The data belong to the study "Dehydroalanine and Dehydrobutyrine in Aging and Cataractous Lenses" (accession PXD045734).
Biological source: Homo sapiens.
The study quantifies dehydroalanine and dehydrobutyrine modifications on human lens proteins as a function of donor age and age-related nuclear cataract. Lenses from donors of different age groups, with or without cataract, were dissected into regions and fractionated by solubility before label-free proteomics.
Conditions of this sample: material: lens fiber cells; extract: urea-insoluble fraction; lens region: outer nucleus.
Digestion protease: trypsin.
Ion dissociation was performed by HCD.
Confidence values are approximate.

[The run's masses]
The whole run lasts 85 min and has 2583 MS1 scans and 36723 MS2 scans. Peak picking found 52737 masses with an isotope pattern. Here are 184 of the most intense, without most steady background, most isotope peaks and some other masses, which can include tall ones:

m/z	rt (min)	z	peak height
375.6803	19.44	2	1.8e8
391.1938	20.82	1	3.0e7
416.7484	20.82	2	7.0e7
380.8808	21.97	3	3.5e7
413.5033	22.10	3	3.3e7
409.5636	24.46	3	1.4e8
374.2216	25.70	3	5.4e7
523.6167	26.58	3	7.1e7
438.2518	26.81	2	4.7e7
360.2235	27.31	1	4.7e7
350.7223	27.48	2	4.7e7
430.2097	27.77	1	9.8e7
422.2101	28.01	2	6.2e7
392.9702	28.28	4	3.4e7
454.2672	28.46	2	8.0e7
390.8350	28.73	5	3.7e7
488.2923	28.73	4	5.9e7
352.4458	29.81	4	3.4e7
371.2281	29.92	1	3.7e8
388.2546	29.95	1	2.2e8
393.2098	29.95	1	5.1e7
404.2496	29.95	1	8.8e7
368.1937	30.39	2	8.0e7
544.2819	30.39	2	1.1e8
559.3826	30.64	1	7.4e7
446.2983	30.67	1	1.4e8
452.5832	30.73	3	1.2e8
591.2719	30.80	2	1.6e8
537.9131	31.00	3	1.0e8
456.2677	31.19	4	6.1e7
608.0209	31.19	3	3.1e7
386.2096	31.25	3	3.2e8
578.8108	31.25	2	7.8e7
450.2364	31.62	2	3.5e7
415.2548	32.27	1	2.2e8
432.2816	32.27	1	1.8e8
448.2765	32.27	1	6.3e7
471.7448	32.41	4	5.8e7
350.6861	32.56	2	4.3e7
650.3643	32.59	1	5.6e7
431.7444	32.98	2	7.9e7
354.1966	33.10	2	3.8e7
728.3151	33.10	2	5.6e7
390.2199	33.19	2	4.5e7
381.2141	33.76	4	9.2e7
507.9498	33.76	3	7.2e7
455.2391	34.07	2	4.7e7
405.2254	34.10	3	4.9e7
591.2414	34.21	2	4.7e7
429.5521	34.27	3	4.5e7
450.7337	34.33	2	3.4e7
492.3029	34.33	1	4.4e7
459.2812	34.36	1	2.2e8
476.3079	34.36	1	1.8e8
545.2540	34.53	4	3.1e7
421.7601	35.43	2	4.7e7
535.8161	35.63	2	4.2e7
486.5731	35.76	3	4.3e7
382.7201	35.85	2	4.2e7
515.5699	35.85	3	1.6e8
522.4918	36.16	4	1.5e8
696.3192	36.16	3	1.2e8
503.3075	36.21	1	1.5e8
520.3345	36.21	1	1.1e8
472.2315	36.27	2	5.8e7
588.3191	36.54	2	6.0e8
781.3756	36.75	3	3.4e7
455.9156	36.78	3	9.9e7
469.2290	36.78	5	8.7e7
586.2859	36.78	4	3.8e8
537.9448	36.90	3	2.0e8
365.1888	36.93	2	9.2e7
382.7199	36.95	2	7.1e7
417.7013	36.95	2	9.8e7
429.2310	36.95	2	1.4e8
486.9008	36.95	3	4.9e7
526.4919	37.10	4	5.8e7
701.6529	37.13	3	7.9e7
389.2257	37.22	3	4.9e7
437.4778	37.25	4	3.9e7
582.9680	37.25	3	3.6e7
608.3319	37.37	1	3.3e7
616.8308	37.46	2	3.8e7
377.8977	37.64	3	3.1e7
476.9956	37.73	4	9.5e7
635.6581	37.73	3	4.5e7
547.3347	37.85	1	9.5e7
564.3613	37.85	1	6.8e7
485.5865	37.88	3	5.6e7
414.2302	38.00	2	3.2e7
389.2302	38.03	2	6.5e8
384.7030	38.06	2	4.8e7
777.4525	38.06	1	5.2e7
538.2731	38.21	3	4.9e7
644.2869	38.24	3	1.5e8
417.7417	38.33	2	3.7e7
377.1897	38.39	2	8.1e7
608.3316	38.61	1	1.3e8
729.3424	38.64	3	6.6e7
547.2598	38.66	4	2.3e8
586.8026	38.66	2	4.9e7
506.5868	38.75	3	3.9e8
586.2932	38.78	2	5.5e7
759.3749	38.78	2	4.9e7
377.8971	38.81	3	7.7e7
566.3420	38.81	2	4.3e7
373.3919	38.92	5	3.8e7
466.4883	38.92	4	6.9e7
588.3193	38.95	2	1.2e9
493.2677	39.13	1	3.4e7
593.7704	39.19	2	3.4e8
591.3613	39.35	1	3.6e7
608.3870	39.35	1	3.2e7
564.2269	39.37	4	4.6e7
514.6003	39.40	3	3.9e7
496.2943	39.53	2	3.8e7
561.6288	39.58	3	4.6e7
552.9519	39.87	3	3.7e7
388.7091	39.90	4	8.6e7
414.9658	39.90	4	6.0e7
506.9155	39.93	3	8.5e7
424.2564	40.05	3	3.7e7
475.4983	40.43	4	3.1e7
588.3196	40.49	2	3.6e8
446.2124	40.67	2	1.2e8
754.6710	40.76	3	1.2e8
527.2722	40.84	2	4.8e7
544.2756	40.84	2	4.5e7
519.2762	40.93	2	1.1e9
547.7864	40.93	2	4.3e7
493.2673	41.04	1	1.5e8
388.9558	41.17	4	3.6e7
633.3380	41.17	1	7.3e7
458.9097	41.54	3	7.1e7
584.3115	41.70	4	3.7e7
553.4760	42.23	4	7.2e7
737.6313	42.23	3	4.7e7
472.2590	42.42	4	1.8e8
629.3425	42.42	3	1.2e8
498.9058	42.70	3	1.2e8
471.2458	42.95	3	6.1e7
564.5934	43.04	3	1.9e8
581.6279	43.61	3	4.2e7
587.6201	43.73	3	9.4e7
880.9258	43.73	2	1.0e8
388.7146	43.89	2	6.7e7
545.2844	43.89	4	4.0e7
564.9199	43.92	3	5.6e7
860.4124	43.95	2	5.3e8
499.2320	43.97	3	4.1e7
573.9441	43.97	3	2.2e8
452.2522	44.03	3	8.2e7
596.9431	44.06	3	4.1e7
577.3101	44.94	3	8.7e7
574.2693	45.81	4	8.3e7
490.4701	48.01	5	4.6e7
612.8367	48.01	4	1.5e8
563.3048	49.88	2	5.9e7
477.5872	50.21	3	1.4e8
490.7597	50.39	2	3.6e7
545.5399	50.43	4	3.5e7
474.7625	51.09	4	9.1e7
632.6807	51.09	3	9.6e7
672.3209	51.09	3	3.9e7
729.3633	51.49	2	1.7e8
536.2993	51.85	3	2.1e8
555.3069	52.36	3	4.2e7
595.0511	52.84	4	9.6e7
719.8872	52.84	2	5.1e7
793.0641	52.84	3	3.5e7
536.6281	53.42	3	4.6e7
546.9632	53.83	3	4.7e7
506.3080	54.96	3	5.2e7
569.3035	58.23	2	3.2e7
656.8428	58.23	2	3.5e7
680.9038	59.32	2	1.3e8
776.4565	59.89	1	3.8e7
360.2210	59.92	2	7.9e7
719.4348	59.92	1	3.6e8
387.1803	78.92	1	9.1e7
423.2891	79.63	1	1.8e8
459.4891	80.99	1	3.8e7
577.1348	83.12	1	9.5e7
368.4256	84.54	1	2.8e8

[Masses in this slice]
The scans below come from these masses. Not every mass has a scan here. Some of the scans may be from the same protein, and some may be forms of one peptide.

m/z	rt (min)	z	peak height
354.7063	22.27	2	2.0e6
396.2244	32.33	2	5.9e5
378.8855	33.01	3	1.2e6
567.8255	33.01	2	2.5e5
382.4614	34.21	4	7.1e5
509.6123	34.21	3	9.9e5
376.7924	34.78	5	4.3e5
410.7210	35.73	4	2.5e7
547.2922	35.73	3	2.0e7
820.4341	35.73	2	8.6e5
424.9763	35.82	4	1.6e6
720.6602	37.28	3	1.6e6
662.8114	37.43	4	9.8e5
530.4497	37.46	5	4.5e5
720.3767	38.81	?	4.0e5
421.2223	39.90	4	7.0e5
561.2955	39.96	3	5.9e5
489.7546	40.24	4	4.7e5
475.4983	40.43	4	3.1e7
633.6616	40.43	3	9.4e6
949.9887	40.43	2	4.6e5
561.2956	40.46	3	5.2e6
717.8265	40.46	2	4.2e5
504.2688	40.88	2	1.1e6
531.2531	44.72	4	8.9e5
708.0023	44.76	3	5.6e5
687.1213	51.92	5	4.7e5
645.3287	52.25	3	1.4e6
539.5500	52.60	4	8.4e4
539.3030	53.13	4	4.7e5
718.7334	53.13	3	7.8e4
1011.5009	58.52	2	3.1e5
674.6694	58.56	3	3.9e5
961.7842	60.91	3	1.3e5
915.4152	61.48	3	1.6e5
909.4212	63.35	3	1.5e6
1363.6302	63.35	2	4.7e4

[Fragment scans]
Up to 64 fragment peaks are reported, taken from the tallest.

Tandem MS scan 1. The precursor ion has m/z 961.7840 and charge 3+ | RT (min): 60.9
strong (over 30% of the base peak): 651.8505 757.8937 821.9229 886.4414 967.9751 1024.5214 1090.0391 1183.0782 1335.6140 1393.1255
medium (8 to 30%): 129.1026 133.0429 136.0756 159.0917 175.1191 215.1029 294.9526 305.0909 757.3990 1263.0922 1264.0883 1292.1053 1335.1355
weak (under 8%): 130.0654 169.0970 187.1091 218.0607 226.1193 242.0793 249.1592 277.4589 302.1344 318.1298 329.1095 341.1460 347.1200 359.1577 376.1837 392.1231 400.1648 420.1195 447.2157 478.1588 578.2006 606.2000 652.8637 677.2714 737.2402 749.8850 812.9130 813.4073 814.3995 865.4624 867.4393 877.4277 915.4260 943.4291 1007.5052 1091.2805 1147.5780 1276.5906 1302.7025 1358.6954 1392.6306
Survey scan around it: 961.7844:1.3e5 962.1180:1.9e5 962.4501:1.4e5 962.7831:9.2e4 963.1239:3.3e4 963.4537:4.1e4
What each peak is:
- 175.1191: y1 +R
- 1302.7025: y10
- 651.8505: y10++
- 757.8937: y12++ +PN[Deamidated]
- 821.9229: y13++ +Q
- 886.4414: y14++ +E
- 967.9751: y15++ +Y
- 1024.5214: y16++ +L
- 1090.0391: y17++ +M
- 1183.0782: y18++ +W
- 1263.0922: y19++ +C[Carbamidomethyl]
- 1335.1355: y21++ +SG
- 1392.6306: y22++ +D
- 215.1029: b2 +VD
- 302.1344: b3 +S
- 359.1577: b4 +G
- 865.4624: y6-NH3
- 812.9130: y13-H2O++
- 813.4073: y13-NH3++
- 877.4277: y14-H2O++
- 341.1460: b4-H2O
- 187.1091: a2
- 218.0607: GC[Carbamidomethyl] internal
- 226.1193: QP internal
- 305.0909: SGC[Carbamidomethyl] internal
- 318.1298: WM internal
- 347.1200: C[Carbamidomethyl]W internal
- 420.1195: DSGC[Carbamidomethyl] internal
- 478.1588: C[Carbamidomethyl]WM internal
- 133.0429: imm. C(cam)
- 136.0756: imm. Y
- 159.0917: imm. W
What it could be: {"VDSGC[Carbamidomethyl]WMLYEQPN[Deamidated]YSGLQYFLRR": "very likely, 95%"}

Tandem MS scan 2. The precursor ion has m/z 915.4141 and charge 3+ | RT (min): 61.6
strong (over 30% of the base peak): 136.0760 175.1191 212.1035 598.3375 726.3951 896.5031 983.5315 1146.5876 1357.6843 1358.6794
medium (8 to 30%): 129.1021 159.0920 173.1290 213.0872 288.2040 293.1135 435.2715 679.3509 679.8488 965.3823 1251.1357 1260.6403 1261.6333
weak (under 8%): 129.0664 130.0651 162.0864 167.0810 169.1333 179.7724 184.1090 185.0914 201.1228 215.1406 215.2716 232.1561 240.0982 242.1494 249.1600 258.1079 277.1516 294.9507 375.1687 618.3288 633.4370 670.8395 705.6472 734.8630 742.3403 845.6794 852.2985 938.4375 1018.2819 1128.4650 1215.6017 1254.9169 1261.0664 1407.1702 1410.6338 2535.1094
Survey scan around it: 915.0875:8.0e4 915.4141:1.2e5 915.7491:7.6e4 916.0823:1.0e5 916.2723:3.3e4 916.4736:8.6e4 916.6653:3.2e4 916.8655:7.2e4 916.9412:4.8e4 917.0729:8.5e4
What each peak is:
- 175.1191: y1 +R
- 288.2040: y2 +L
- 435.2715: y3 +F
- 598.3375: y4 +Y
- 726.3951: y5 +Q
- 896.5031: y7 +GL
- 983.5315: y8 +S
- 1146.5876: y9 +Y
- 1261.6333: y10 +N[Deamidated]
- 1358.6794: y11 +P
- 679.8488: y11++
- 852.2985: b7
- 965.3823: b8 +L
- 1128.4650: b9 +Y
- 670.8395: y11-H2O++
- 734.8630: y12-H2O++
- 185.0914: PN[Deamidated]-CO internal
- 213.0872: PN[Deamidated] internal
- 240.0982: EQ-H2O internal
- 242.1494: LQ internal
- 258.1079: EQ internal
- 293.1135: YE internal
- 136.0760: imm. Y
- 159.0920: imm. W
What it could be: {"VDSGC[Carbamidomethyl]WM[Oxidation]LYEQPN[Deamidated]YSGLQYFLR as its M+1 isotope": "toss-up, 60%", "VDSGC[Carbamidomethyl]WM[Oxidation]LYEQ[Deamidated]PNYSGLQYFLR as its M+1 isotope": "long shot, 25%"}

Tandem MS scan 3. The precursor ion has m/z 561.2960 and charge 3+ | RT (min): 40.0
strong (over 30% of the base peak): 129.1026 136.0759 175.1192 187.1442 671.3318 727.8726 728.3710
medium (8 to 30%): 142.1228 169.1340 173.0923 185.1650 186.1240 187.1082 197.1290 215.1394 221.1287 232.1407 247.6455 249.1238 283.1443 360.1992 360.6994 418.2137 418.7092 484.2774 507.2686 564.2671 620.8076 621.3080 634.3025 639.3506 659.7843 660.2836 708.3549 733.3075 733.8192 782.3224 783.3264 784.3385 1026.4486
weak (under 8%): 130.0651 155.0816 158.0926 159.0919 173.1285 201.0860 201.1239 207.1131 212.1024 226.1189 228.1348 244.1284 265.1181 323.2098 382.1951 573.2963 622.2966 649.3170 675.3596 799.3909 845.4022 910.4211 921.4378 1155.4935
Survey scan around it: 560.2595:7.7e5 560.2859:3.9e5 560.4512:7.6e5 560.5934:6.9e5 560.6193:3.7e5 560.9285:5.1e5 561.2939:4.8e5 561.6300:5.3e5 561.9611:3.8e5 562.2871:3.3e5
What each peak is:
- 175.1192: y1 +R
- 232.1407: y2 +G
- 360.1992: y3 +Q
- 507.2686: y4 +F
- 360.6994: y6++ +RG
- 418.2137: y7++ +D
- 564.2671: y9++ +YE
- 620.8076: y10++ +L
- 671.3318: y11++ +T
- 727.8726: y12++ +I
- 228.1348: b2 +[Acetyl]-GK
- 158.0926: y1-NH3
- 323.2098: b3-H2O
- 136.0759: imm. Y
- 621.3080: y10++ M+1
- 728.3710: y12++ M+1
What it could be: {"[Acetyl]-GKITLYEDRGFQGR": "very likely, 90%", "GK[Acetyl]ITLYEDRGFQGR": "long shot, 10%"}
Same sequence; the site is what is uncertain.

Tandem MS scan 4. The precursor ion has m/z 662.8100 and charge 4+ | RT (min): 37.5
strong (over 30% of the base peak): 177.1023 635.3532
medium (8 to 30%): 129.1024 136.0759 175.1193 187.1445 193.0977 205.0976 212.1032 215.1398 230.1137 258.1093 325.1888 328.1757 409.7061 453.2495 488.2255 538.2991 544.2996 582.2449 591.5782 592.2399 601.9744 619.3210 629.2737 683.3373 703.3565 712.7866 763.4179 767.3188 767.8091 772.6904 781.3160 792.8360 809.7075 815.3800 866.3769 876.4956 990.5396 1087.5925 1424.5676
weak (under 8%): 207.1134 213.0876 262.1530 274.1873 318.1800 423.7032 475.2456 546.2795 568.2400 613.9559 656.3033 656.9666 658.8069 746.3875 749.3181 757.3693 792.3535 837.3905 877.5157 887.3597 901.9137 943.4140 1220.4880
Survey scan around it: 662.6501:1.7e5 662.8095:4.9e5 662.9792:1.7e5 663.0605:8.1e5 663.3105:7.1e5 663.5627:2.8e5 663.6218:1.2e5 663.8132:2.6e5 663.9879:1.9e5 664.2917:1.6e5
What each peak is:
- 175.1193: y1 +R
- 262.1530: y2 +S
- 538.2991: y4 +YL
- 635.3532: y5 +P
- 318.1800: y5++
- 763.4179: y6 +Q
- 876.4956: y7 +L
- 990.5396: y8 +N
- 1087.5925: y9 +P
- 544.2996: y9++
- 757.3693: y13++
- 837.3905: y14++ +C[Carbamidomethyl]
- 901.9137: y15++ +E
- 772.6904: y19+++
- 815.3800: y20+++ +Q
- 205.0976: b2 +GF
- 546.2795: b5 +QGR
- 683.3373: b6 +H
- 423.7032: b7++ +Y
- 488.2255: b8++ +E
- 568.2400: b9++ +C[Carbamidomethyl]
- 1424.5676: b12 +SSD
- 712.7866: b12++
- 781.3160: b13++ +H
- 591.5782: b15+++ +PN
- 943.4140: b16++ +L
- 629.2737: b16+++
- 746.3875: y6-NH3
- 177.1023: a2
- 212.1032: PN internal
- 325.1888: PNL internal
- 453.2495: PNLQ internal
- 136.0759: imm. Y
What it could be: {"GFQGRHYEC[Carbamidomethyl]SSDHPNLQPYLSR": "near certain, 99%"}

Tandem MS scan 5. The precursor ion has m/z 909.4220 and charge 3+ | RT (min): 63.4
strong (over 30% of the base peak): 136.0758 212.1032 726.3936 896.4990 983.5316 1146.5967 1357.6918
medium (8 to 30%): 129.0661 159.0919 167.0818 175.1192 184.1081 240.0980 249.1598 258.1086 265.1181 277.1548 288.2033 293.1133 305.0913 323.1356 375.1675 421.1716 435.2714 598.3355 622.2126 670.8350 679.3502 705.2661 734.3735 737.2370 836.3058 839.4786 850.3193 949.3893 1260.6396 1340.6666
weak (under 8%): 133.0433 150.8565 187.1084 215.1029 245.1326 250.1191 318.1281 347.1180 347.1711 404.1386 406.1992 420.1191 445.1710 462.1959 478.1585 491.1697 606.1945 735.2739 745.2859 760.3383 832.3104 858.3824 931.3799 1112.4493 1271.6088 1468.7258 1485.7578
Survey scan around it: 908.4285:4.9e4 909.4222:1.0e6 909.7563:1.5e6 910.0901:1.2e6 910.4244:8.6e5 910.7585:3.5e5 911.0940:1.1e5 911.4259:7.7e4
Compared with scan 1, the neutral mass is about 157.09 Da lighter. Recurring here: that scan's b2 and y1. Moved by the same mass, divided by the ion's charge: scan 1's y12++ to 679.3502 (y11++ here).
What each peak is:
- 175.1192: y1 +R
- 288.2033: y2 +L
- 435.2714: y3 +F
- 598.3355: y4 +Y
- 726.3936: y5 +Q
- 839.4786: y6 +L
- 896.4990: y7 +G
- 983.5316: y8 +S
- 1146.5967: y9 +Y
- 1260.6396: y10 +N
- 1357.6918: y11 +P
- 679.3502: y11++
- 1485.7578: y12 +Q
- 215.1029: b2 +VD
- 705.2661: b6
- 836.3058: b7 +M
- 949.3893: b8 +L
- 1112.4493: b9 +Y
- 1340.6666: y11-NH3
- 670.8350: y11-NH3++
- 1468.7258: y12-NH3
- 734.3735: y12-H2O++
- 931.3799: b8-H2O
- 187.1084: a2
- 184.1081: PN-CO internal
- 212.1032: PN internal
- 240.0980: EQ-H2O internal
- 245.1326: ML internal
- 249.1598: LY-CO internal
- 258.1086: EQ internal
- 265.1181: YE-CO internal
- 277.1548: LY internal
- 293.1133: YE internal
- 305.0913: SGC[Carbamidomethyl] internal
- 318.1281: WM internal
- 347.1180: C[Carbamidomethyl]W internal
- 375.1675: PNY internal
- 404.1386: GC[Carbamidomethyl]W internal
- 406.1992: LYE internal
- 420.1191: DSGC[Carbamidomethyl] internal
- 421.1716: YEQ internal
- 462.1959: PNYS internal
- 478.1585: C[Carbamidomethyl]WM internal
- 491.1697: SGC[Carbamidomethyl]W internal
- 133.0433: imm. C(cam)
- 136.0758: imm. Y
- 159.0919: imm. W
What it could be: {"VDSGC[Carbamidomethyl]WMLYEQPNYSGLQYFLR": "near certain, 99%"}

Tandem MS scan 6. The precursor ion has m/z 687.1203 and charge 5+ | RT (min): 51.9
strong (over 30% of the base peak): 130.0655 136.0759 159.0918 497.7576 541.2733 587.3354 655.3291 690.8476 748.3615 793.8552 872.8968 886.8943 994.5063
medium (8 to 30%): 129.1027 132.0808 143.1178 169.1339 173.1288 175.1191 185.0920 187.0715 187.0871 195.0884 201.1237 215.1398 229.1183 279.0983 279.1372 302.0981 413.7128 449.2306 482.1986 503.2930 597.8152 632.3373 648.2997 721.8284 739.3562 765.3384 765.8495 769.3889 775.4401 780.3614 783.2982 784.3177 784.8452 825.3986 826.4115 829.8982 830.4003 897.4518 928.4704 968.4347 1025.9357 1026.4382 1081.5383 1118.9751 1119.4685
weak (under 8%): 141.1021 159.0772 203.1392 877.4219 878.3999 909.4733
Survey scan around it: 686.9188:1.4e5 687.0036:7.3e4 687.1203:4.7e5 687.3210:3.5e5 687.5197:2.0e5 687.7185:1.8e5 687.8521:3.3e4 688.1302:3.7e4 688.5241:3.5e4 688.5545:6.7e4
What each peak is:
- 175.1191: y1 +R
- 503.2930: y4 +EAK
- 632.3373: y5 +E
- 769.3889: y6 +H
- 826.4115: y7 +G
- 413.7128: y7++
- 897.4518: y8 +A
- 449.2306: y8++
- 994.5063: y9 +P
- 497.7576: y9++
- 1081.5383: y10 +S
- 541.2733: y10++
- 597.8152: y11++ +L
- 655.3291: y12++ +D
- 690.8476: y13++ +A
- 748.3615: y14++ +D
- 829.8982: y15++ +Y
- 195.0884: b2 +HG
- 482.1986: b5 +ESA
- 783.2982: b7 +WN[Deamidated]
- 648.2997: b11++
- 721.8284: b12++ +F
- 765.3384: b13++ +S
- 793.8552: b14++ +G
- 886.8943: b15++ +W
- 968.4347: b16++ +Y
- 1025.9357: b17++ +D
- 1118.9751: b19++ +AD
- 739.3562: y14-H2O++
- 784.8452: b14-H2O++
- 159.0772: SA internal
- 173.1288: LS-CO internal
- 185.0920: SP internal
- 187.0715: GE internal
- 201.1237: LS internal
- 229.1183: N[Deamidated]L internal
- 279.0983: YD internal
- 302.0981: DAD internal
- 136.0759: imm. Y
- 159.0918: imm. W
- 830.4003: y15++ M+1
- 1026.4382: b17++ M+1
- 1119.4685: b19++ M+1
What it could be: {"HGESAWN[Deamidated]LENRFSGWYDADLSPAGHEEAKR as its M+1 isotope": "likely, 80%", "HGESAWNLEN[Deamidated]RFSGWYDADLSPAGHEEAKR as its M+1 isotope": "long shot, 10%"}

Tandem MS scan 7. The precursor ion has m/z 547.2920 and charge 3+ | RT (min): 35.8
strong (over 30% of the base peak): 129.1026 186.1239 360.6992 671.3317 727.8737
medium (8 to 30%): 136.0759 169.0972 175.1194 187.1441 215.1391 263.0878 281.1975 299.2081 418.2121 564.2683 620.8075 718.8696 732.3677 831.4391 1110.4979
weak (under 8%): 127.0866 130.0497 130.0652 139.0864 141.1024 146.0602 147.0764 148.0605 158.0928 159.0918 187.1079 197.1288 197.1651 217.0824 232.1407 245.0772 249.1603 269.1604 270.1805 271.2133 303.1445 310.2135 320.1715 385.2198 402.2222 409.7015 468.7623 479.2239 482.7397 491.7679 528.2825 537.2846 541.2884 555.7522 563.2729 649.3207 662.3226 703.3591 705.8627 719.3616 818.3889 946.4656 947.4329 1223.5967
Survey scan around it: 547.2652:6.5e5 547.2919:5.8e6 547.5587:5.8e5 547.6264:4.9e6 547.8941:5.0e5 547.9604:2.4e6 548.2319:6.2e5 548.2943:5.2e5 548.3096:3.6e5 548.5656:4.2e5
Against scan 3, this peptide measures about 42.01 Da lighter. Shared peaks include that scan's y1, y2, y6++, y7++, y9++, y10++, y11++ and y12++. Shifted by that mass: that scan's b2 to 186.1239.
What each peak is:
- 175.1194: y1 +R
- 232.1407: y2 +G
- 360.6992: y6++
- 418.2121: y7++ +D
- 564.2683: y9++ +YE
- 620.8075: y10++ +L
- 671.3317: y11++ +T
- 727.8737: y12++ +I
- 528.2825: y13+++ +K
- 186.1239: b2 +GK
- 299.2081: b3 +I
- 158.0928: y1-NH3
- 703.3591: y6-NH3
- 818.3889: y7-NH3
- 409.7015: y7-NH3++
- 947.4329: y8-NH3
- 1110.4979: y9-NH3
- 555.7522: y9-NH3++
- 662.3226: y11-H2O++
- 718.8696: y12-H2O++
- 719.3616: y12-NH3++
- 169.0972: b2-NH3
- 281.1975: b3-H2O
- 141.1024: b3-H2O++
- 271.2133: a3
- 541.2884: precursor-H2O+++
- 187.1441: IT-CO internal
- 197.1288: IT-H2O internal
- 215.1391: IT internal
- 217.0824: ED-CO internal
- 245.0772: ED internal
- 136.0759: imm. Y
What it could be: {"GKITLYEDRGFQGR": "near certain, 99%"}

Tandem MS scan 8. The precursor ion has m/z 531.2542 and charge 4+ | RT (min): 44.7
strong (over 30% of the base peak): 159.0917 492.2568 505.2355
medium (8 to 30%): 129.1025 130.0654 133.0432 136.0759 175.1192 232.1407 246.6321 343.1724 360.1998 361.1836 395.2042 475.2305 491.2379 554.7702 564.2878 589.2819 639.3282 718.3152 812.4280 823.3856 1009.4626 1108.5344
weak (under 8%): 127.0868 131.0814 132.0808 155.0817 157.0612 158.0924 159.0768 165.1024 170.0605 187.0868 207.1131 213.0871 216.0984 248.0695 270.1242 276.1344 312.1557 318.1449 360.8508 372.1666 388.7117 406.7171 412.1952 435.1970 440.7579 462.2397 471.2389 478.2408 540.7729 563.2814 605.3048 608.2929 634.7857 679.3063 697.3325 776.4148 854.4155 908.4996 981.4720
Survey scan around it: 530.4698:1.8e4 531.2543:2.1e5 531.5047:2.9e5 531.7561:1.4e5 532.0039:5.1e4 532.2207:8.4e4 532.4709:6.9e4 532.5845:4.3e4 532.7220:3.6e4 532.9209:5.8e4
What each peak is:
- 175.1192: y1 +R
- 395.2042: y3 +GY
- 492.2568: y4 +P
- 246.6321: y4++
- 639.3282: y5 +F
- 854.4155: y7 +SQ
- 372.1666: b3 +SFH
- 471.2389: b4 +V
- 608.2929: b5 +H
- 823.3856: b8 +SGA
- 412.1952: b8++
- 1009.4626: b9 +W
- 505.2355: b9++
- 1108.5344: b10 +V
- 554.7702: b10++
- 634.7857: b11++ +C[Carbamidomethyl]
- 158.0924: y1-NH3
- 475.2305: y4-NH3
- 207.1131: a2
- 981.4720: a9
- 127.0868: PG-CO internal
- 155.0817: PG internal
- 216.0984: SQ internal
- 248.0695: C[Carbamidomethyl]S internal
- 276.1344: QF internal
- 318.1449: PGY internal
- 133.0432: imm. C(cam)
- 136.0759: imm. Y
- 159.0917: imm. W
What it could be: {"SFHVHSGAWVC[Carbamidomethyl]SQFPGYR": "near certain, 99%"}

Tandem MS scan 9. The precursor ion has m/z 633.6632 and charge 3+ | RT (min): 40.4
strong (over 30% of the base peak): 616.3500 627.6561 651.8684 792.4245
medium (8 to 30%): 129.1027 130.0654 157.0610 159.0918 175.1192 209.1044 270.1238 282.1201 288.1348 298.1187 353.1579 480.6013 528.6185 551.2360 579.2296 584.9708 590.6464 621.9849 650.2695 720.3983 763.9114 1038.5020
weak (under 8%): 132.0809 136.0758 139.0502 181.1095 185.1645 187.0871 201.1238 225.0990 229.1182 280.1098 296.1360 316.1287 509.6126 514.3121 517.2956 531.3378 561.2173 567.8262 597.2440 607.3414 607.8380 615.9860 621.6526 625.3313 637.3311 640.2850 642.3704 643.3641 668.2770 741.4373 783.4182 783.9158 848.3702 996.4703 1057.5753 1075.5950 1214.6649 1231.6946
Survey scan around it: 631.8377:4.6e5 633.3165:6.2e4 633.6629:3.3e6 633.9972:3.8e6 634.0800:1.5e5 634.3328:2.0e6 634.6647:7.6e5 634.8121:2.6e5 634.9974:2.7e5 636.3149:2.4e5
What each peak is:
- 175.1192: y1 +R
- 531.3378: y4 +SIR
- 517.2956: y8++
- 567.8262: y9++ +T
- 1231.6946: y10 +P
- 616.3500: y10++
- 651.8684: y11++ +A
- 720.3983: y12++ +H
- 763.9114: y13++ +S
- 509.6126: y13+++
- 792.4245: y14++ +G
- 528.6185: y14+++
- 590.6464: y15+++ +W
- 316.1287: b2 +EW
- 597.2440: b5 +GSH
- 668.2770: b6 +A
- 514.3121: y4-NH3
- 642.3704: y5-NH3
- 741.4373: y6-NH3
- 1214.6649: y10-NH3
- 607.3414: y10-H2O++
- 607.8380: y10-NH3++
- 783.4182: y14-H2O++
- 783.9158: y14-NH3++
- 298.1187: b2-H2O
- 579.2296: b5-H2O
- 650.2695: b6-H2O
- 848.3702: b8-H2O
- 288.1348: a2
- 640.2850: a6
- 627.6561: precursor-H2O+++
- 181.1095: HA-CO internal
- 201.1238: SI internal
- 209.1044: HA internal
- 225.0990: SH internal
- 282.1201: GSH internal
- 296.1360: SHA internal
- 353.1579: GSHA internal
- 159.0918: imm. W
What it could be: {"EWGSHAPTFQVQSIRR": "near certain, 99%"}

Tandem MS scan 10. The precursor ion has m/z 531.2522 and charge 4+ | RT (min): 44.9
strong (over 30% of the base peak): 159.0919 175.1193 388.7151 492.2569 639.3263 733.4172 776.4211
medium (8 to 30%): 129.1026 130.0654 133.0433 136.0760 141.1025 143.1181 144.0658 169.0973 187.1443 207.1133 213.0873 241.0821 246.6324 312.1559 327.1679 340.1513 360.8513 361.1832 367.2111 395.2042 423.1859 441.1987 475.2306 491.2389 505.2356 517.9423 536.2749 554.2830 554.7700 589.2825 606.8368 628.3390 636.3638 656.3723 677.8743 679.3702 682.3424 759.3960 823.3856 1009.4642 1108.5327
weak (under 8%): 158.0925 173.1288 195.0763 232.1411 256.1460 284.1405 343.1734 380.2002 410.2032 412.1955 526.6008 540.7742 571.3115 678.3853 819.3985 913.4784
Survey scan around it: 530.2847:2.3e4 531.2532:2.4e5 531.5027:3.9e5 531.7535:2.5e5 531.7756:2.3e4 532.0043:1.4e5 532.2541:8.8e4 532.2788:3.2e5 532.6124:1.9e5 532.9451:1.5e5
Same precursor as scan 8 and at about the same time. Shared peaks include that scan's b9++, b10, b10++, y1, y3, y4, y4++ and y5.
What each peak is:
- 175.1193: y1 +R
- 395.2042: y3 +GY
- 492.2569: y4 +P
- 246.6324: y4++
- 639.3263: y5 +F
- 823.3856: b8
- 412.1955: b8++
- 1009.4642: b9 +W
- 505.2356: b9++
- 1108.5327: b10 +V
- 554.7700: b10++
- 158.0925: y1-NH3
- 475.2306: y4-NH3
- 207.1133: a2
- 133.0433: imm. C(cam)
- 136.0760: imm. Y
- 159.0919: imm. W
What it could be: {"SFHVHSGAWVC[Carbamidomethyl]SQFPGYR": "very likely, 90%"}

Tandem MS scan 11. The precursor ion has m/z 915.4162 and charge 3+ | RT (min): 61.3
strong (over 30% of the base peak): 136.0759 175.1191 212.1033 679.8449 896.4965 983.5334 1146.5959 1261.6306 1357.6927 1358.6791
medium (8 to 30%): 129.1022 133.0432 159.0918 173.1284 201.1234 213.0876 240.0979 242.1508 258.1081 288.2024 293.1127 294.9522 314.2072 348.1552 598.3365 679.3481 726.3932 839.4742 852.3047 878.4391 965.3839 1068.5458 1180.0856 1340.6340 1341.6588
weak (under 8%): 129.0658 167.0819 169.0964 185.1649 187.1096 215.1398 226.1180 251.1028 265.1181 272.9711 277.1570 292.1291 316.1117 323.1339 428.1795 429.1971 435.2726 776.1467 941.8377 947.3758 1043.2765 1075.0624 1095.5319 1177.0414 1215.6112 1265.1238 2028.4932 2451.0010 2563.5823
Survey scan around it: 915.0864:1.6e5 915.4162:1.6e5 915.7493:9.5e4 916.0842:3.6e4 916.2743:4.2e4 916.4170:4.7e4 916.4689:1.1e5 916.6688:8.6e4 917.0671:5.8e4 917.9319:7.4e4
What each peak is:
- 175.1191: y1 +R
- 288.2024: y2 +L
- 435.2726: y3 +F
- 598.3365: y4 +Y
- 726.3932: y5 +Q
- 839.4742: y6 +L
- 896.4965: y7 +G
- 983.5334: y8 +S
- 1146.5959: y9 +Y
- 1261.6306: y10 +N[Deamidated]
- 1358.6791: y11 +P
- 679.8449: y11++
- 852.3047: b7
- 965.3839: b8 +L
- 1341.6588: y11-NH3
- 947.3758: b8-H2O
- 187.1096: a2
- 213.0876: PN[Deamidated] internal
- 226.1180: QP internal
- 240.0979: EQ-H2O internal
- 242.1508: LQ internal
- 251.1028: YS internal
- 258.1081: EQ internal
- 265.1181: YE-CO internal
- 277.1570: LY internal
- 292.1291: QY internal
- 293.1127: YE internal
- 133.0432: imm. C(cam)
- 136.0759: imm. Y
- 159.0918: imm. W
What it could be: {"VDSGC[Carbamidomethyl]WM[Oxidation]LYEQPN[Deamidated]YSGLQYFLR as its M+1 isotope": "very likely, 90%"}

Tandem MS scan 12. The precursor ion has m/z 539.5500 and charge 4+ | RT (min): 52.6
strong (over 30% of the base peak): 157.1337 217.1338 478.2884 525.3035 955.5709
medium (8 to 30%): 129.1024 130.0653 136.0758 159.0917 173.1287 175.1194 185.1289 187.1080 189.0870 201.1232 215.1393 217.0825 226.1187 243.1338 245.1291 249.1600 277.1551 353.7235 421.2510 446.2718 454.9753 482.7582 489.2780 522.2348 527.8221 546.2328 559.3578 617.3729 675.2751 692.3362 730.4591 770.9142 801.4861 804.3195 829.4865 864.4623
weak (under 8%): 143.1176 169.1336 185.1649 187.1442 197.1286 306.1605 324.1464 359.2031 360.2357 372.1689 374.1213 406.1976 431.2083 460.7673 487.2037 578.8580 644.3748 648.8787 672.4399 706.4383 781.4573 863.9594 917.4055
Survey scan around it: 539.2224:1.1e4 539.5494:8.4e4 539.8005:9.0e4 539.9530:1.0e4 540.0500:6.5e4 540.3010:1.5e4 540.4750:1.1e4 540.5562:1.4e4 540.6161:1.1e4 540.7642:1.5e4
What each peak is:
- 175.1194: y1 +R
- 360.2357: y3 +GK
- 489.2780: y4 +E
- 617.3729: y5 +K
- 730.4591: y6 +I
- 955.5709: y8 +PQ
- 478.2884: y8++
- 527.8221: y9++ +V
- 770.9142: y13++
- 863.9594: y14++ +W
- 185.1289: b2 +AL
- 421.2510: y7-NH3++
- 157.1337: a2
- 374.1213: N[Deamidated]EE internal
- 431.2083: PFW internal
- 487.2037: N[Deamidated]EEI internal
- 546.2328: PFWN[Deamidated] internal
- 675.2751: PFWN[Deamidated]E internal
- 804.3195: PFWN[Deamidated]EE internal
- 159.0917: imm. W
- 864.4623: y14++ M+1
What it could be: {"ALPFWN[Deamidated]EEIVPQIKEGKR": "likely, 80%", "ALPFWNEEIVPQIKEGKR as its M+1 isotope": "long shot, 15%"}
The extra dalton could be deamidation or an isotope peak.

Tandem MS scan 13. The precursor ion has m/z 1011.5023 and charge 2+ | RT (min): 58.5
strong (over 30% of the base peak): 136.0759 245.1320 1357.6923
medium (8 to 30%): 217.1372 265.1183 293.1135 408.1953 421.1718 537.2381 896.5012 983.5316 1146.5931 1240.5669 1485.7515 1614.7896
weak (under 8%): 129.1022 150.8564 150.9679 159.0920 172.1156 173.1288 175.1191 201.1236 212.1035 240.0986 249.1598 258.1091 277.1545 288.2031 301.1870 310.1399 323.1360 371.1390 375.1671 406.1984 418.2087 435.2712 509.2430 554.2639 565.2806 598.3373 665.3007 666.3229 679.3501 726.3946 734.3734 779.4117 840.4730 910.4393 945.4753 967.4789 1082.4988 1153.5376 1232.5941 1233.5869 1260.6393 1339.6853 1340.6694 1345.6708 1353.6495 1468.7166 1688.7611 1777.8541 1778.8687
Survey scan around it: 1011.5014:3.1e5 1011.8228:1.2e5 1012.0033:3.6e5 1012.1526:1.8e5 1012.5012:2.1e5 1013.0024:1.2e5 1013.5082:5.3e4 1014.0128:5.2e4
Compared with scan 5, the neutral mass is about 704.25 Da lighter. The peaks in common include scan 5's y5, y7, y8, y9, y10, y11, y11++ and y12. Shifted by that mass: that scan's b8 to 245.1320 (b2 here), b9 to 408.1953 (b3 here).
What each peak is:
- 175.1191: y1 +R
- 288.2031: y2 +L
- 435.2712: y3 +F
- 598.3373: y4 +Y
- 726.3946: y5 +Q
- 896.5012: y7 +GL
- 983.5316: y8 +S
- 1146.5931: y9 +Y
- 1260.6393: y10 +N
- 1357.6923: y11 +P
- 679.3501: y11++
- 1485.7515: y12 +Q
- 1614.7896: y13 +E
- 1777.8541: y14 +Y
- 245.1320: b2 +ML
- 408.1953: b3 +Y
- 537.2381: b4 +E
- 665.3007: b5 +Q
- 1339.6853: y11-H2O
- 1340.6694: y11-NH3
- 1468.7166: y12-NH3
- 734.3734: y12-H2O++
- 217.1372: a2
- 509.2430: a4
- 212.1035: PN internal
- 240.0986: EQ-H2O internal
- 249.1598: LY-CO internal
- 258.1091: EQ internal
- 265.1183: YE-CO internal
- 277.1545: LY internal
- 293.1135: YE internal
- 375.1671: PNY internal
- 406.1984: LYE internal
- 421.1718: YEQ internal
- 136.0759: imm. Y
- 1778.8687: y14 M+1
What it could be: {"MLYEQPNYSGLQYFLR": "near certain, 99%"}

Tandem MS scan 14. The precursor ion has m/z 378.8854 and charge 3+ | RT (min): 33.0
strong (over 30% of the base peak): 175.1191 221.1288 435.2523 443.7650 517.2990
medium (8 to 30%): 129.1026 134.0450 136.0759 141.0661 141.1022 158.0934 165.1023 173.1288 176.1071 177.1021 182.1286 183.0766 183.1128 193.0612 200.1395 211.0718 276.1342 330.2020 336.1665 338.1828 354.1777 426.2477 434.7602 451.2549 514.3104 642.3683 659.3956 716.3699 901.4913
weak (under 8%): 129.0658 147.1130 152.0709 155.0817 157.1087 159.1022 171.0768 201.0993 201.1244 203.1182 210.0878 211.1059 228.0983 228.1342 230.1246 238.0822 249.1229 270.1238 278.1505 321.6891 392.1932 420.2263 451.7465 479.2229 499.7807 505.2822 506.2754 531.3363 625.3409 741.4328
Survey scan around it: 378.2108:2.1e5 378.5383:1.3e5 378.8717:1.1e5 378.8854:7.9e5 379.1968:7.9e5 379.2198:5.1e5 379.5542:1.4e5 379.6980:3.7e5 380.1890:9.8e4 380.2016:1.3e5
Compared with scan 9, this peptide measures about 764.33 Da lighter. Shared peaks include that scan's y1, y4 and y8++.
What each peak is:
- 175.1191: y1 +R
- 531.3363: y4 +SIR
- 659.3956: y5 +Q
- 330.2020: y5++
- 443.7650: y7++ +QV
- 517.2990: y8++ +F
- 249.1229: b2 +TF
- 157.1087: y1-H2O
- 158.0934: y1-NH3
- 514.3104: y4-NH3
- 642.3683: y5-NH3
- 321.6891: y5-NH3++
- 741.4328: y6-NH3
- 434.7602: y7-H2O++
- 435.2523: y7-NH3++
- 221.1288: a2
- 173.1288: SI-CO internal
- 183.1128: SI-H2O internal
- 200.1395: QV-CO internal
- 201.1244: SI internal
- 228.1342: QV internal
- 276.1342: FQ internal
What it could be: {"TFQVQSIRR": "near certain, 99%"}

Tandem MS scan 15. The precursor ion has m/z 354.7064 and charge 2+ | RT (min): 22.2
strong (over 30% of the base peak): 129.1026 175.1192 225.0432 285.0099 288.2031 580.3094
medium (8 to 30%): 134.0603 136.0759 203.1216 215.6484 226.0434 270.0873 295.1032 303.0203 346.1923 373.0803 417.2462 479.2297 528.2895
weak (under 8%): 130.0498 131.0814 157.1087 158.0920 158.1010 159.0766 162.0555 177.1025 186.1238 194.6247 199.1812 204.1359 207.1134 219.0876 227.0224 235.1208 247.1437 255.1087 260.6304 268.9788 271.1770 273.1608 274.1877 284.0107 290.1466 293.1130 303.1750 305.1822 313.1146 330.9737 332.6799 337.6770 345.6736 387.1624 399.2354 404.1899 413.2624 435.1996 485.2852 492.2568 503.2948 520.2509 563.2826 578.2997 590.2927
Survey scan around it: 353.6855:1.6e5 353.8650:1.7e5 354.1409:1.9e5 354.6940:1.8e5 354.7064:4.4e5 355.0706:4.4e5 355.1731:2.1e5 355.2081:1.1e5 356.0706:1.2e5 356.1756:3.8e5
What each peak is: none made
What it could be: none found

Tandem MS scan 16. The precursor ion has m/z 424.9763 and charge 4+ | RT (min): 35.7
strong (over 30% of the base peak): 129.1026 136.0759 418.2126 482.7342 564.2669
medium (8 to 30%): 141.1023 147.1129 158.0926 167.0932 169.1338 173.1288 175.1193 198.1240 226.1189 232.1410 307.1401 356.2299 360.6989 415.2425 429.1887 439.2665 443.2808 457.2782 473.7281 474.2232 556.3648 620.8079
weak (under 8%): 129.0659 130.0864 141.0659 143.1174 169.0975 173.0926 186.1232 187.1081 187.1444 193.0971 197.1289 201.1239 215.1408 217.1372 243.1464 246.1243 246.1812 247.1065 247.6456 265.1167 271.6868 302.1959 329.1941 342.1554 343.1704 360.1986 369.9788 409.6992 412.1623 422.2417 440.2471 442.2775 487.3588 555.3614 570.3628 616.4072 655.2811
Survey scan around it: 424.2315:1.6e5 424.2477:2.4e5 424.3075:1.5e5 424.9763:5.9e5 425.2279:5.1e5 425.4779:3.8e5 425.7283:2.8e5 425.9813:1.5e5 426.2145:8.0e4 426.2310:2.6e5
Against scan 7, the neutral mass is about 57.02 Da heavier. Recurring here: scan 7's y1, y2, y6++, y7++, y9++ and y10++. Moved by the same mass: that scan's b2 to 243.1464, b3 to 356.2299.
What each peak is:
- 175.1193: y1 +R
- 232.1410: y2 +G
- 360.1986: y3 +Q
- 360.6989: y6++ +RGF
- 418.2126: y7++ +D
- 482.7342: y8++ +E
- 564.2669: y9++ +Y
- 620.8079: y10++ +L
- 243.1464: b2 +[Carbamidomethyl]-GK
- 356.2299: b3 +I
- 457.2782: b4 +T
- 570.3628: b5 +L
- 158.0926: y1-NH3
- 343.1704: y3-NH3
- 409.6992: y7-NH3++
- 473.7281: y8-H2O++
- 474.2232: y8-NH3++
- 226.1189: b2-NH3
- 439.2665: b4-H2O
- 440.2471: b4-NH3
- 187.1444: IT-CO internal
- 197.1289: IT-H2O internal
- 215.1408: IT internal
- 136.0759: imm. Y
What it could be: {"[Carbamidomethyl]-GKITLYEDRGFQGR": "toss-up, 50%", "GK[Carbamidomethyl]ITLYEDRGFQGR": "long shot, 20%"}
Same sequence; the site is what is uncertain.

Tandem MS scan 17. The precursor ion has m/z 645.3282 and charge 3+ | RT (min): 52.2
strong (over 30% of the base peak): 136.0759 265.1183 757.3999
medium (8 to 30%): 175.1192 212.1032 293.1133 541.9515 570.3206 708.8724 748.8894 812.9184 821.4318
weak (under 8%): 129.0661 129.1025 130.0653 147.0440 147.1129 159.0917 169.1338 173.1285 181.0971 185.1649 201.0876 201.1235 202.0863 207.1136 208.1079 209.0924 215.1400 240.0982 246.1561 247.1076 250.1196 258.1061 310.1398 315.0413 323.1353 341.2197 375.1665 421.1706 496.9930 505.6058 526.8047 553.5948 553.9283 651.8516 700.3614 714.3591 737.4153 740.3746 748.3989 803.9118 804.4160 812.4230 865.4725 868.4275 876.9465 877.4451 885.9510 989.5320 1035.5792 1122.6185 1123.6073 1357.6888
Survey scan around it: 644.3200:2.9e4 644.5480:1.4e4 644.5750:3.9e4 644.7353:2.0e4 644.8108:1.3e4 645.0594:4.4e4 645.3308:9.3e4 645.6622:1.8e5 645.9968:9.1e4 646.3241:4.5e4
What each peak is:
- 175.1192: y1 +R
- 526.8047: y8++
- 570.3206: y9++ +S
- 651.8516: y10++ +Y
- 708.8724: y11++ +N
- 757.3999: y12++ +P
- 821.4318: y13++ +Q
- 885.9510: y14++ +E
- 293.1133: b2 +YE
- 421.1706: b3 +Q
- 737.4153: y5-NH3
- 865.4725: y6-NH3
- 1035.5792: y8-NH3
- 700.3614: y11-NH3++
- 748.3989: y12-H2O++
- 748.8894: y12-NH3++
- 812.4230: y13-H2O++
- 812.9184: y13-NH3++
- 876.9465: y14-H2O++
- 877.4451: y14-NH3++
- 265.1183: a2
- 212.1032: PN internal
- 375.1665: PNY internal
- 136.0759: imm. Y
What it could be: {"YEQPNYSGLQYFLRR": "near certain, 99%"}

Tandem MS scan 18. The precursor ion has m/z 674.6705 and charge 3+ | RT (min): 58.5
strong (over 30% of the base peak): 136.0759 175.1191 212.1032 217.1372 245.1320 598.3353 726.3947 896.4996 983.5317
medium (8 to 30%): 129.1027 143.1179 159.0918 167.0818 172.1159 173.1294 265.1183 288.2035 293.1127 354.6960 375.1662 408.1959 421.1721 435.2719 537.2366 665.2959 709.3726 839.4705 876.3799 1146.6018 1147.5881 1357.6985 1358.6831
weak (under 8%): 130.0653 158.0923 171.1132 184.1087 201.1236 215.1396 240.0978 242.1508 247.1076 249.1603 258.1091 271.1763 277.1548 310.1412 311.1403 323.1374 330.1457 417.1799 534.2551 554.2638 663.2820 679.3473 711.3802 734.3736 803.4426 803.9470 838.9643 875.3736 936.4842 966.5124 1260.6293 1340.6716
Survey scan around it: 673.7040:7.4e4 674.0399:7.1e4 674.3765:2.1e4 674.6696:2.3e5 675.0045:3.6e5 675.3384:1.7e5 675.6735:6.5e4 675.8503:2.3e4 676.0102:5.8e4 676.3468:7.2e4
The same neutral mass as scan 13, in a different charge state and at about the same time. Shared peaks include that scan's y4, y5, y7, y8, y9, y10, y11 and y11++.
What each peak is:
- 175.1191: y1 +R
- 288.2035: y2 +L
- 435.2719: y3 +F
- 598.3353: y4 +Y
- 726.3947: y5 +Q
- 839.4705: y6 +L
- 896.4996: y7 +G
- 983.5317: y8 +S
- 1146.6018: y9 +Y
- 1260.6293: y10 +N
- 1357.6985: y11 +P
- 679.3473: y11++
- 245.1320: b2 +ML
- 408.1959: b3 +Y
- 537.2366: b4 +E
- 665.2959: b5 +Q
- 158.0923: y1-NH3
- 271.1763: y2-NH3
- 709.3726: y5-NH3
- 966.5124: y8-NH3
- 1340.6716: y11-NH3
- 734.3736: y12-H2O++
- 217.1372: a2
- 143.1179: GL-CO internal
- 171.1132: GL internal
- 184.1087: PN-CO internal
- 212.1032: PN internal
- 240.0978: EQ-H2O internal
- 242.1508: LQ internal
- 249.1603: LY-CO internal
- 258.1091: EQ internal
- 265.1183: YE-CO internal
- 277.1548: LY internal
- 293.1127: YE internal
- 311.1403: YF internal
- 375.1662: PNY internal
- 421.1721: YEQ internal
- 534.2551: LYEQ internal
- 136.0759: imm. Y
What it could be: {"MLYEQPNYSGLQYFLR": "near certain, 99%"}

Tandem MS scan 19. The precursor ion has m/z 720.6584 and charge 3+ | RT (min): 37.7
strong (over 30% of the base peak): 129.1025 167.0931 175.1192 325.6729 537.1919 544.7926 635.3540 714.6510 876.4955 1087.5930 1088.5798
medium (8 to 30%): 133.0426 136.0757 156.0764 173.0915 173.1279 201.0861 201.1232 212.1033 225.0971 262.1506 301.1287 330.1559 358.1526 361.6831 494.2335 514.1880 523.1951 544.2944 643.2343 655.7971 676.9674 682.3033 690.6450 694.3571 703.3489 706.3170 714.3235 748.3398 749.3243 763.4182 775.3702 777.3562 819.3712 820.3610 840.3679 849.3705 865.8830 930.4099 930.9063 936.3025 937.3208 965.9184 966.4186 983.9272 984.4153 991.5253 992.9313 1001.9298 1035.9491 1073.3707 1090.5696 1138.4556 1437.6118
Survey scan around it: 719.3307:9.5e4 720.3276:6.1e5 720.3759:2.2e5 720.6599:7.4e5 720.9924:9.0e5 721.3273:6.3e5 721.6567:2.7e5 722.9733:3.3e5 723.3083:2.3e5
What each peak is:
- 175.1192: y1 +R
- 262.1506: y2 +S
- 635.3540: y5 +PYL
- 763.4182: y6 +Q
- 876.4955: y7 +L
- 1087.5930: y9 +PN
- 544.2944: y9++
- 865.8830: y14++
- 930.4099: y15++ +E
- 301.1287: b2 +HY
- 936.3025: b7
- 1073.3707: b8 +H
- 537.1919: b8++
- 777.3562: y13-NH3++
- 984.4153: b16-H2O++
- 714.6510: precursor-H2O+++
- 133.0426: imm. C(cam)
- 136.0757: imm. Y
- 930.9063: y15++ M+1
What it could be: {"HYEC[Carbamidomethyl]SSD[Carbamidomethyl]HPNLQPYLSR": "long shot, 25%", "H[Carbamidomethyl]YEC[Carbamidomethyl]SSDHPNLQPYLSR": "long shot, 20%", "HYE[Carbamidomethyl]C[Carbamidomethyl]SSDHPNLQPYLSR": "long shot, 15%", "[Carbamidomethyl]-HYEC[Carbamidomethyl]SSDHPNLQPYLSR": "long shot, 10%"}
Same sequence; the site is what is uncertain.

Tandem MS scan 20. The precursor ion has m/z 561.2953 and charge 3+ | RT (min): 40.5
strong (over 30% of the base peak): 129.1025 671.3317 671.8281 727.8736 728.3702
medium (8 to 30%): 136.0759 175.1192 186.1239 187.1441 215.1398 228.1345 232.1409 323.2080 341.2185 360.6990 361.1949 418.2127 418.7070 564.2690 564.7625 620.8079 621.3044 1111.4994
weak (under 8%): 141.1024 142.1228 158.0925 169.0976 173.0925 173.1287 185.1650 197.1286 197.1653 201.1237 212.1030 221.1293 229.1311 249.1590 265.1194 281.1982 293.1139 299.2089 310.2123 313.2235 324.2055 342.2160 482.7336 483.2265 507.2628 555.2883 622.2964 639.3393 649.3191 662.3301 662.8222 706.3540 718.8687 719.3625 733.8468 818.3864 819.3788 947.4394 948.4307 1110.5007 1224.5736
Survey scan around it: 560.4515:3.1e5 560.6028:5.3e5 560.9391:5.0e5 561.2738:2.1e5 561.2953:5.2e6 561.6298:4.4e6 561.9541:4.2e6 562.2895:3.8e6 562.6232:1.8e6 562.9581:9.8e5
Same precursor as scan 3 and at about the same time. The peaks in common include scan 3's y2, y4, y6++, y7++, y9++, y10++, y11++ and y12++.
What each peak is:
- 175.1192: y1 +R
- 232.1409: y2 +G
- 507.2628: y4 +FQ
- 360.6990: y6++ +RG
- 418.2127: y7++ +D
- 482.7336: y8++ +E
- 564.2690: y9++ +Y
- 620.8079: y10++ +L
- 671.3317: y11++ +T
- 727.8736: y12++ +I
- 228.1345: b2 +[Acetyl]-GK
- 341.2185: b3 +I
- 158.0925: y1-NH3
- 818.3864: y7-NH3
- 947.4394: y8-NH3
- 1110.5007: y9-NH3
- 662.3301: y11-H2O++
- 662.8222: y11-NH3++
- 718.8687: y12-H2O++
- 719.3625: y12-NH3++
- 323.2080: b3-H2O
- 313.2235: a3
- 555.2883: precursor-H2O+++
- 136.0759: imm. Y
- 621.3044: y10++ M+1
- 671.8281: y11++ M+1
- 728.3702: y12++ M+1
- 1111.4994: y9-NH3 M+1
What it could be: {"[Acetyl]-GKITLYEDRGFQGR": "likely, 80%", "GK[Acetyl]ITLYEDRGFQGR": "long shot, 15%"}
Same sequence; the site is what is uncertain.

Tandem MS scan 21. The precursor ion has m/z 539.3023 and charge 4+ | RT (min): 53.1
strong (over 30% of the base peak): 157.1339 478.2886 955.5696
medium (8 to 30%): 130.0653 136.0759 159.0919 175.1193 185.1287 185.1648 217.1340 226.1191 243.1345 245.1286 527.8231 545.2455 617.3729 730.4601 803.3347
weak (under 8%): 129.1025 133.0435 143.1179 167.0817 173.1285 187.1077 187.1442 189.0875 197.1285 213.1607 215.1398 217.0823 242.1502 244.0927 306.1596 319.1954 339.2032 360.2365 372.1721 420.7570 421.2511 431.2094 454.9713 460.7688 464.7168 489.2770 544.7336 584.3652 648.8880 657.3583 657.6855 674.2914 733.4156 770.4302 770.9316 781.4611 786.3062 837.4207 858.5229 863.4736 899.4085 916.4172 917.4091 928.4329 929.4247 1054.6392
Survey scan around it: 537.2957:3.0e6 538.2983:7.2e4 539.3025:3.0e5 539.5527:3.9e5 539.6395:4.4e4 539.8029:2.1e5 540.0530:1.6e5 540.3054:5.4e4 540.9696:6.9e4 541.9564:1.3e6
What each peak is:
- 175.1193: y1 +R
- 360.2365: y3 +GK
- 489.2770: y4 +E
- 617.3729: y5 +K
- 730.4601: y6 +I
- 858.5229: y7 +Q
- 955.5696: y8 +P
- 478.2886: y8++
- 319.1954: y8+++
- 1054.6392: y9 +V
- 527.8231: y9++
- 584.3652: y10++ +I
- 648.8880: y11++ +E
- 770.4302: y13++ +NE
- 863.4736: y14++ +W
- 657.3583: y16+++ +PF
- 185.1287: b2 +AL
- 420.7570: y7-H2O++
- 421.2511: y7-NH3++
- 157.1339: a2
- 185.1648: IV-CO internal
- 197.1285: VP internal
- 213.1607: IV internal
- 215.1398: EI-CO internal
- 217.1340: PF-CO internal
- 226.1191: PQ internal
- 242.1502: QI internal
- 243.1345: EI internal
- 244.0927: NE internal
- 245.1286: PF internal
- 339.2032: PQI internal
- 431.2094: PFW internal
- 674.2914: PFWNE internal
- 803.3347: PFWNEE internal
- 159.0919: imm. W
- 770.9316: y13++ M+1
What it could be: {"ALPFWNEEIVPQIKEGKR": "near certain, 99%"}

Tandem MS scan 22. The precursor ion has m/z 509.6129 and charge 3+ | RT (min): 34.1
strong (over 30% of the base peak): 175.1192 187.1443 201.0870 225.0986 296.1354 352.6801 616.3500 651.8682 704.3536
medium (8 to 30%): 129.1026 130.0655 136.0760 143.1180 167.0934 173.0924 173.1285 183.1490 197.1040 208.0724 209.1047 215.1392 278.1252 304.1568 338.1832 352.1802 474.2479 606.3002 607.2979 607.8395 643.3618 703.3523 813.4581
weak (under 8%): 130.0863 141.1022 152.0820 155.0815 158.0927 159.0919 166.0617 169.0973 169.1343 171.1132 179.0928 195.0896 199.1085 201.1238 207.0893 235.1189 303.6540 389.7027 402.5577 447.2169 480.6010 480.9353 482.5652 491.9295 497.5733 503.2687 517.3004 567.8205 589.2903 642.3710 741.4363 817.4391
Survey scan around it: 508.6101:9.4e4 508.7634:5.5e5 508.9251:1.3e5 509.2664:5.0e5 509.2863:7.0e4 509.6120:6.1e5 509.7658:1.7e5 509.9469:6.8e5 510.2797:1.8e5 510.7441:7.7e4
Against scan 9, the neutral mass is about 372.15 Da lighter. Recurring here: scan 9's y1, y8++, y9++, y10++ and y11++. Shifted by that mass: scan 9's b5 to 225.0986 (b2 here).
What each peak is:
- 175.1192: y1 +R
- 517.3004: y8++
- 567.8205: y9++ +T
- 616.3500: y10++ +P
- 651.8682: y11++ +A
- 480.6010: y12+++ +H
- 225.0986: b2 +SH
- 296.1354: b3 +A
- 158.0927: y1-NH3
- 642.3710: y5-NH3
- 741.4363: y6-NH3
- 607.8395: y10-NH3++
- 643.3618: y11-NH3++
- 207.0893: b2-H2O
- 278.1252: b3-H2O
- 197.1040: a2
- 141.1022: AP-CO internal
- 169.0973: AP internal
- 171.1132: PT-CO internal
- 173.1285: SI-CO internal
- 199.1085: PT internal
- 201.1238: SI internal
- 209.1047: HA internal
- 480.9353: y12+++ M+1
What it could be: {"SHAPTFQVQSIRR": "very likely, 90%"}

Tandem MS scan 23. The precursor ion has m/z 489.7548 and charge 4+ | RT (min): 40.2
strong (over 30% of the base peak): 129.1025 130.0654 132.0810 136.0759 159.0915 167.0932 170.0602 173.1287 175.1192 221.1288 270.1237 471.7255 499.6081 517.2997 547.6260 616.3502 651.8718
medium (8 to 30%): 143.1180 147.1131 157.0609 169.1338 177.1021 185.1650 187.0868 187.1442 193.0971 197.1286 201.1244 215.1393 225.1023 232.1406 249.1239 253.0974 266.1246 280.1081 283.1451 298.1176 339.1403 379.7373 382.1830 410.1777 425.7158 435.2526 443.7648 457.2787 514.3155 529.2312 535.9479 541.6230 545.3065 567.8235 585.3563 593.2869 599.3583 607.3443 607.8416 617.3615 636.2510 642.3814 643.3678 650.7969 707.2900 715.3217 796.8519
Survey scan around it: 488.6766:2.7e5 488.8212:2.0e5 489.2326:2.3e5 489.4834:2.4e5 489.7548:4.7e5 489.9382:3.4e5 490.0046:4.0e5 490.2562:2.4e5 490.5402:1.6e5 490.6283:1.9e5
What each peak is:
- 175.1192: y1 +R
- 379.7373: y6++
- 443.7648: y7++ +Q
- 517.2997: y8++ +F
- 567.8235: y9++ +T
- 616.3502: y10++ +P
- 651.8718: y11++ +A
- 499.6081: y12+++ +H[Carbamidomethyl]
- 547.6260: y14+++ +GS
- 514.3155: y4-NH3
- 435.2526: y7-NH3++
- 607.3443: y10-H2O++
- 607.8416: y10-NH3++
- 298.1176: b2-H2O
- 636.2510: b5-H2O
- 707.2900: b6-H2O
- 339.1403: GSH[Carbamidomethyl] internal
- 410.1777: GSH[Carbamidomethyl]A internal
- 159.0915: imm. W
What it could be: {"EWGSH[Carbamidomethyl]APTFQVQSIRR": "toss-up, 50%", "[Carbamidomethyl]-EWGSHAPTFQVQSIRR": "long shot, 20%"}
Same sequence; the site is what is uncertain.

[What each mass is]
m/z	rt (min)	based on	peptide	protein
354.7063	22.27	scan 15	unassigned	-
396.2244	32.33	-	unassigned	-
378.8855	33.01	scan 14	TFQVQSIRR	CRYBA4
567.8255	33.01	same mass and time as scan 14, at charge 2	TFQVQSIRR	CRYBA4
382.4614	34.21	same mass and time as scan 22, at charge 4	SHAPTFQVQSIRR	CRYBA4
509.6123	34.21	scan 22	SHAPTFQVQSIRR	CRYBA4
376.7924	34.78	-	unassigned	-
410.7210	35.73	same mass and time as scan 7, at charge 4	GKITLYEDRGFQGR	CRYGD
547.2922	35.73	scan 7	GKITLYEDRGFQGR	CRYGD
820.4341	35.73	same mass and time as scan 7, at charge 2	GKITLYEDRGFQGR	CRYGD
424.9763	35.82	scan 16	[Carbamidomethyl]-GKITLYEDRGFQGR (uncertain)	CRYGD, if the peptide is right
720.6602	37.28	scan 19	HYEC[Carbamidomethyl]SSD[Carbamidomethyl]HPNLQPYLSR (only a guess)	CRYGD, if the peptide is right
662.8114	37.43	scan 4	GFQGRHYEC[Carbamidomethyl]SSDHPNLQPYLSR	CRYGD
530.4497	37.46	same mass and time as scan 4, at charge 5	GFQGRHYEC[Carbamidomethyl]SSDHPNLQPYLSR	CRYGD
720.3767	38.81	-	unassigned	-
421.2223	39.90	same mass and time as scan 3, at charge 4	[Acetyl]-GKITLYEDRGFQGR (site uncertain)	CRYGD
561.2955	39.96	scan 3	[Acetyl]-GKITLYEDRGFQGR (site uncertain)	CRYGD
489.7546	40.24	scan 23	EWGSH[Carbamidomethyl]APTFQVQSIRR (only a guess)	CRYBA4, if the peptide is right
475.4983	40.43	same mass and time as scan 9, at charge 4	EWGSHAPTFQVQSIRR	CRYBA4
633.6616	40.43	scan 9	EWGSHAPTFQVQSIRR	CRYBA4
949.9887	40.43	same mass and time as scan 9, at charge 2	EWGSHAPTFQVQSIRR	CRYBA4
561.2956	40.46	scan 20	[Acetyl]-GKITLYEDRGFQGR (site uncertain)	CRYGD
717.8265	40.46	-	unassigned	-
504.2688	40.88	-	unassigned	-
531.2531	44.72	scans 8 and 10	SFHVHSGAWVC[Carbamidomethyl]SQFPGYR	CRYBA4
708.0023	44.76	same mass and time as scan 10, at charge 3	SFHVHSGAWVC[Carbamidomethyl]SQFPGYR	CRYBA4
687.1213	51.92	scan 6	HGESAWN[Deamidated]LENRFSGWYDADLSPAGHEEAKR as its M+1 isotope (uncertain)	PGAM1
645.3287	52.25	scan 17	YEQPNYSGLQYFLRR	CRYGD
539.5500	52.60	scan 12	ALPFWN[Deamidated]EEIVPQIKEGKR (uncertain)	PGAM1 (or a close relative)
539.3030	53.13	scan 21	ALPFWNEEIVPQIKEGKR	PGAM1 (or a close relative)
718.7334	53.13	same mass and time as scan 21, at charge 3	ALPFWNEEIVPQIKEGKR	PGAM1 (or a close relative)
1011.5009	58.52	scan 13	MLYEQPNYSGLQYFLR	CRYGD
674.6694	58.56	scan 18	MLYEQPNYSGLQYFLR	CRYGD
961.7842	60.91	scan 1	VDSGC[Carbamidomethyl]WMLYEQPN[Deamidated]YSGLQYFLRR	CRYGD
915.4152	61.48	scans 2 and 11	VDSGC[Carbamidomethyl]WM[Oxidation]LYEQPN[Deamidated]YSGLQYFLR as its M+1 isotope	CRYGD
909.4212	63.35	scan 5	VDSGC[Carbamidomethyl]WMLYEQPNYSGLQYFLR	CRYGD
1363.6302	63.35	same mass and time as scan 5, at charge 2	VDSGC[Carbamidomethyl]WMLYEQPNYSGLQYFLR	CRYGD

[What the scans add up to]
- Scans 1, 2, 3, 4, 5, 7, 11, 13, 17, 18 and 20: 6 peptides of Gamma-crystallin D (CRYGD, P07320). These scans cover residues 2-32 and 38-60 of its 174 residues. Scans 16 and 19 may belong here too.
- Scans 6, 12 and 21: 2 peptides of Phosphoglycerate mutase 1 (PGAM1, P18669). These scans cover residues 11-40 and 163-180 of its 254 residues. 1 of the peptides could also come from a close relative.
- Scans 8, 9, 10, 14 and 22: 4 peptides of Beta-crystallin A4 (CRYBA4, P53673). These scans cover residues 141-158 and 178-193 of its 196 residues. Scan 23 may belong here too.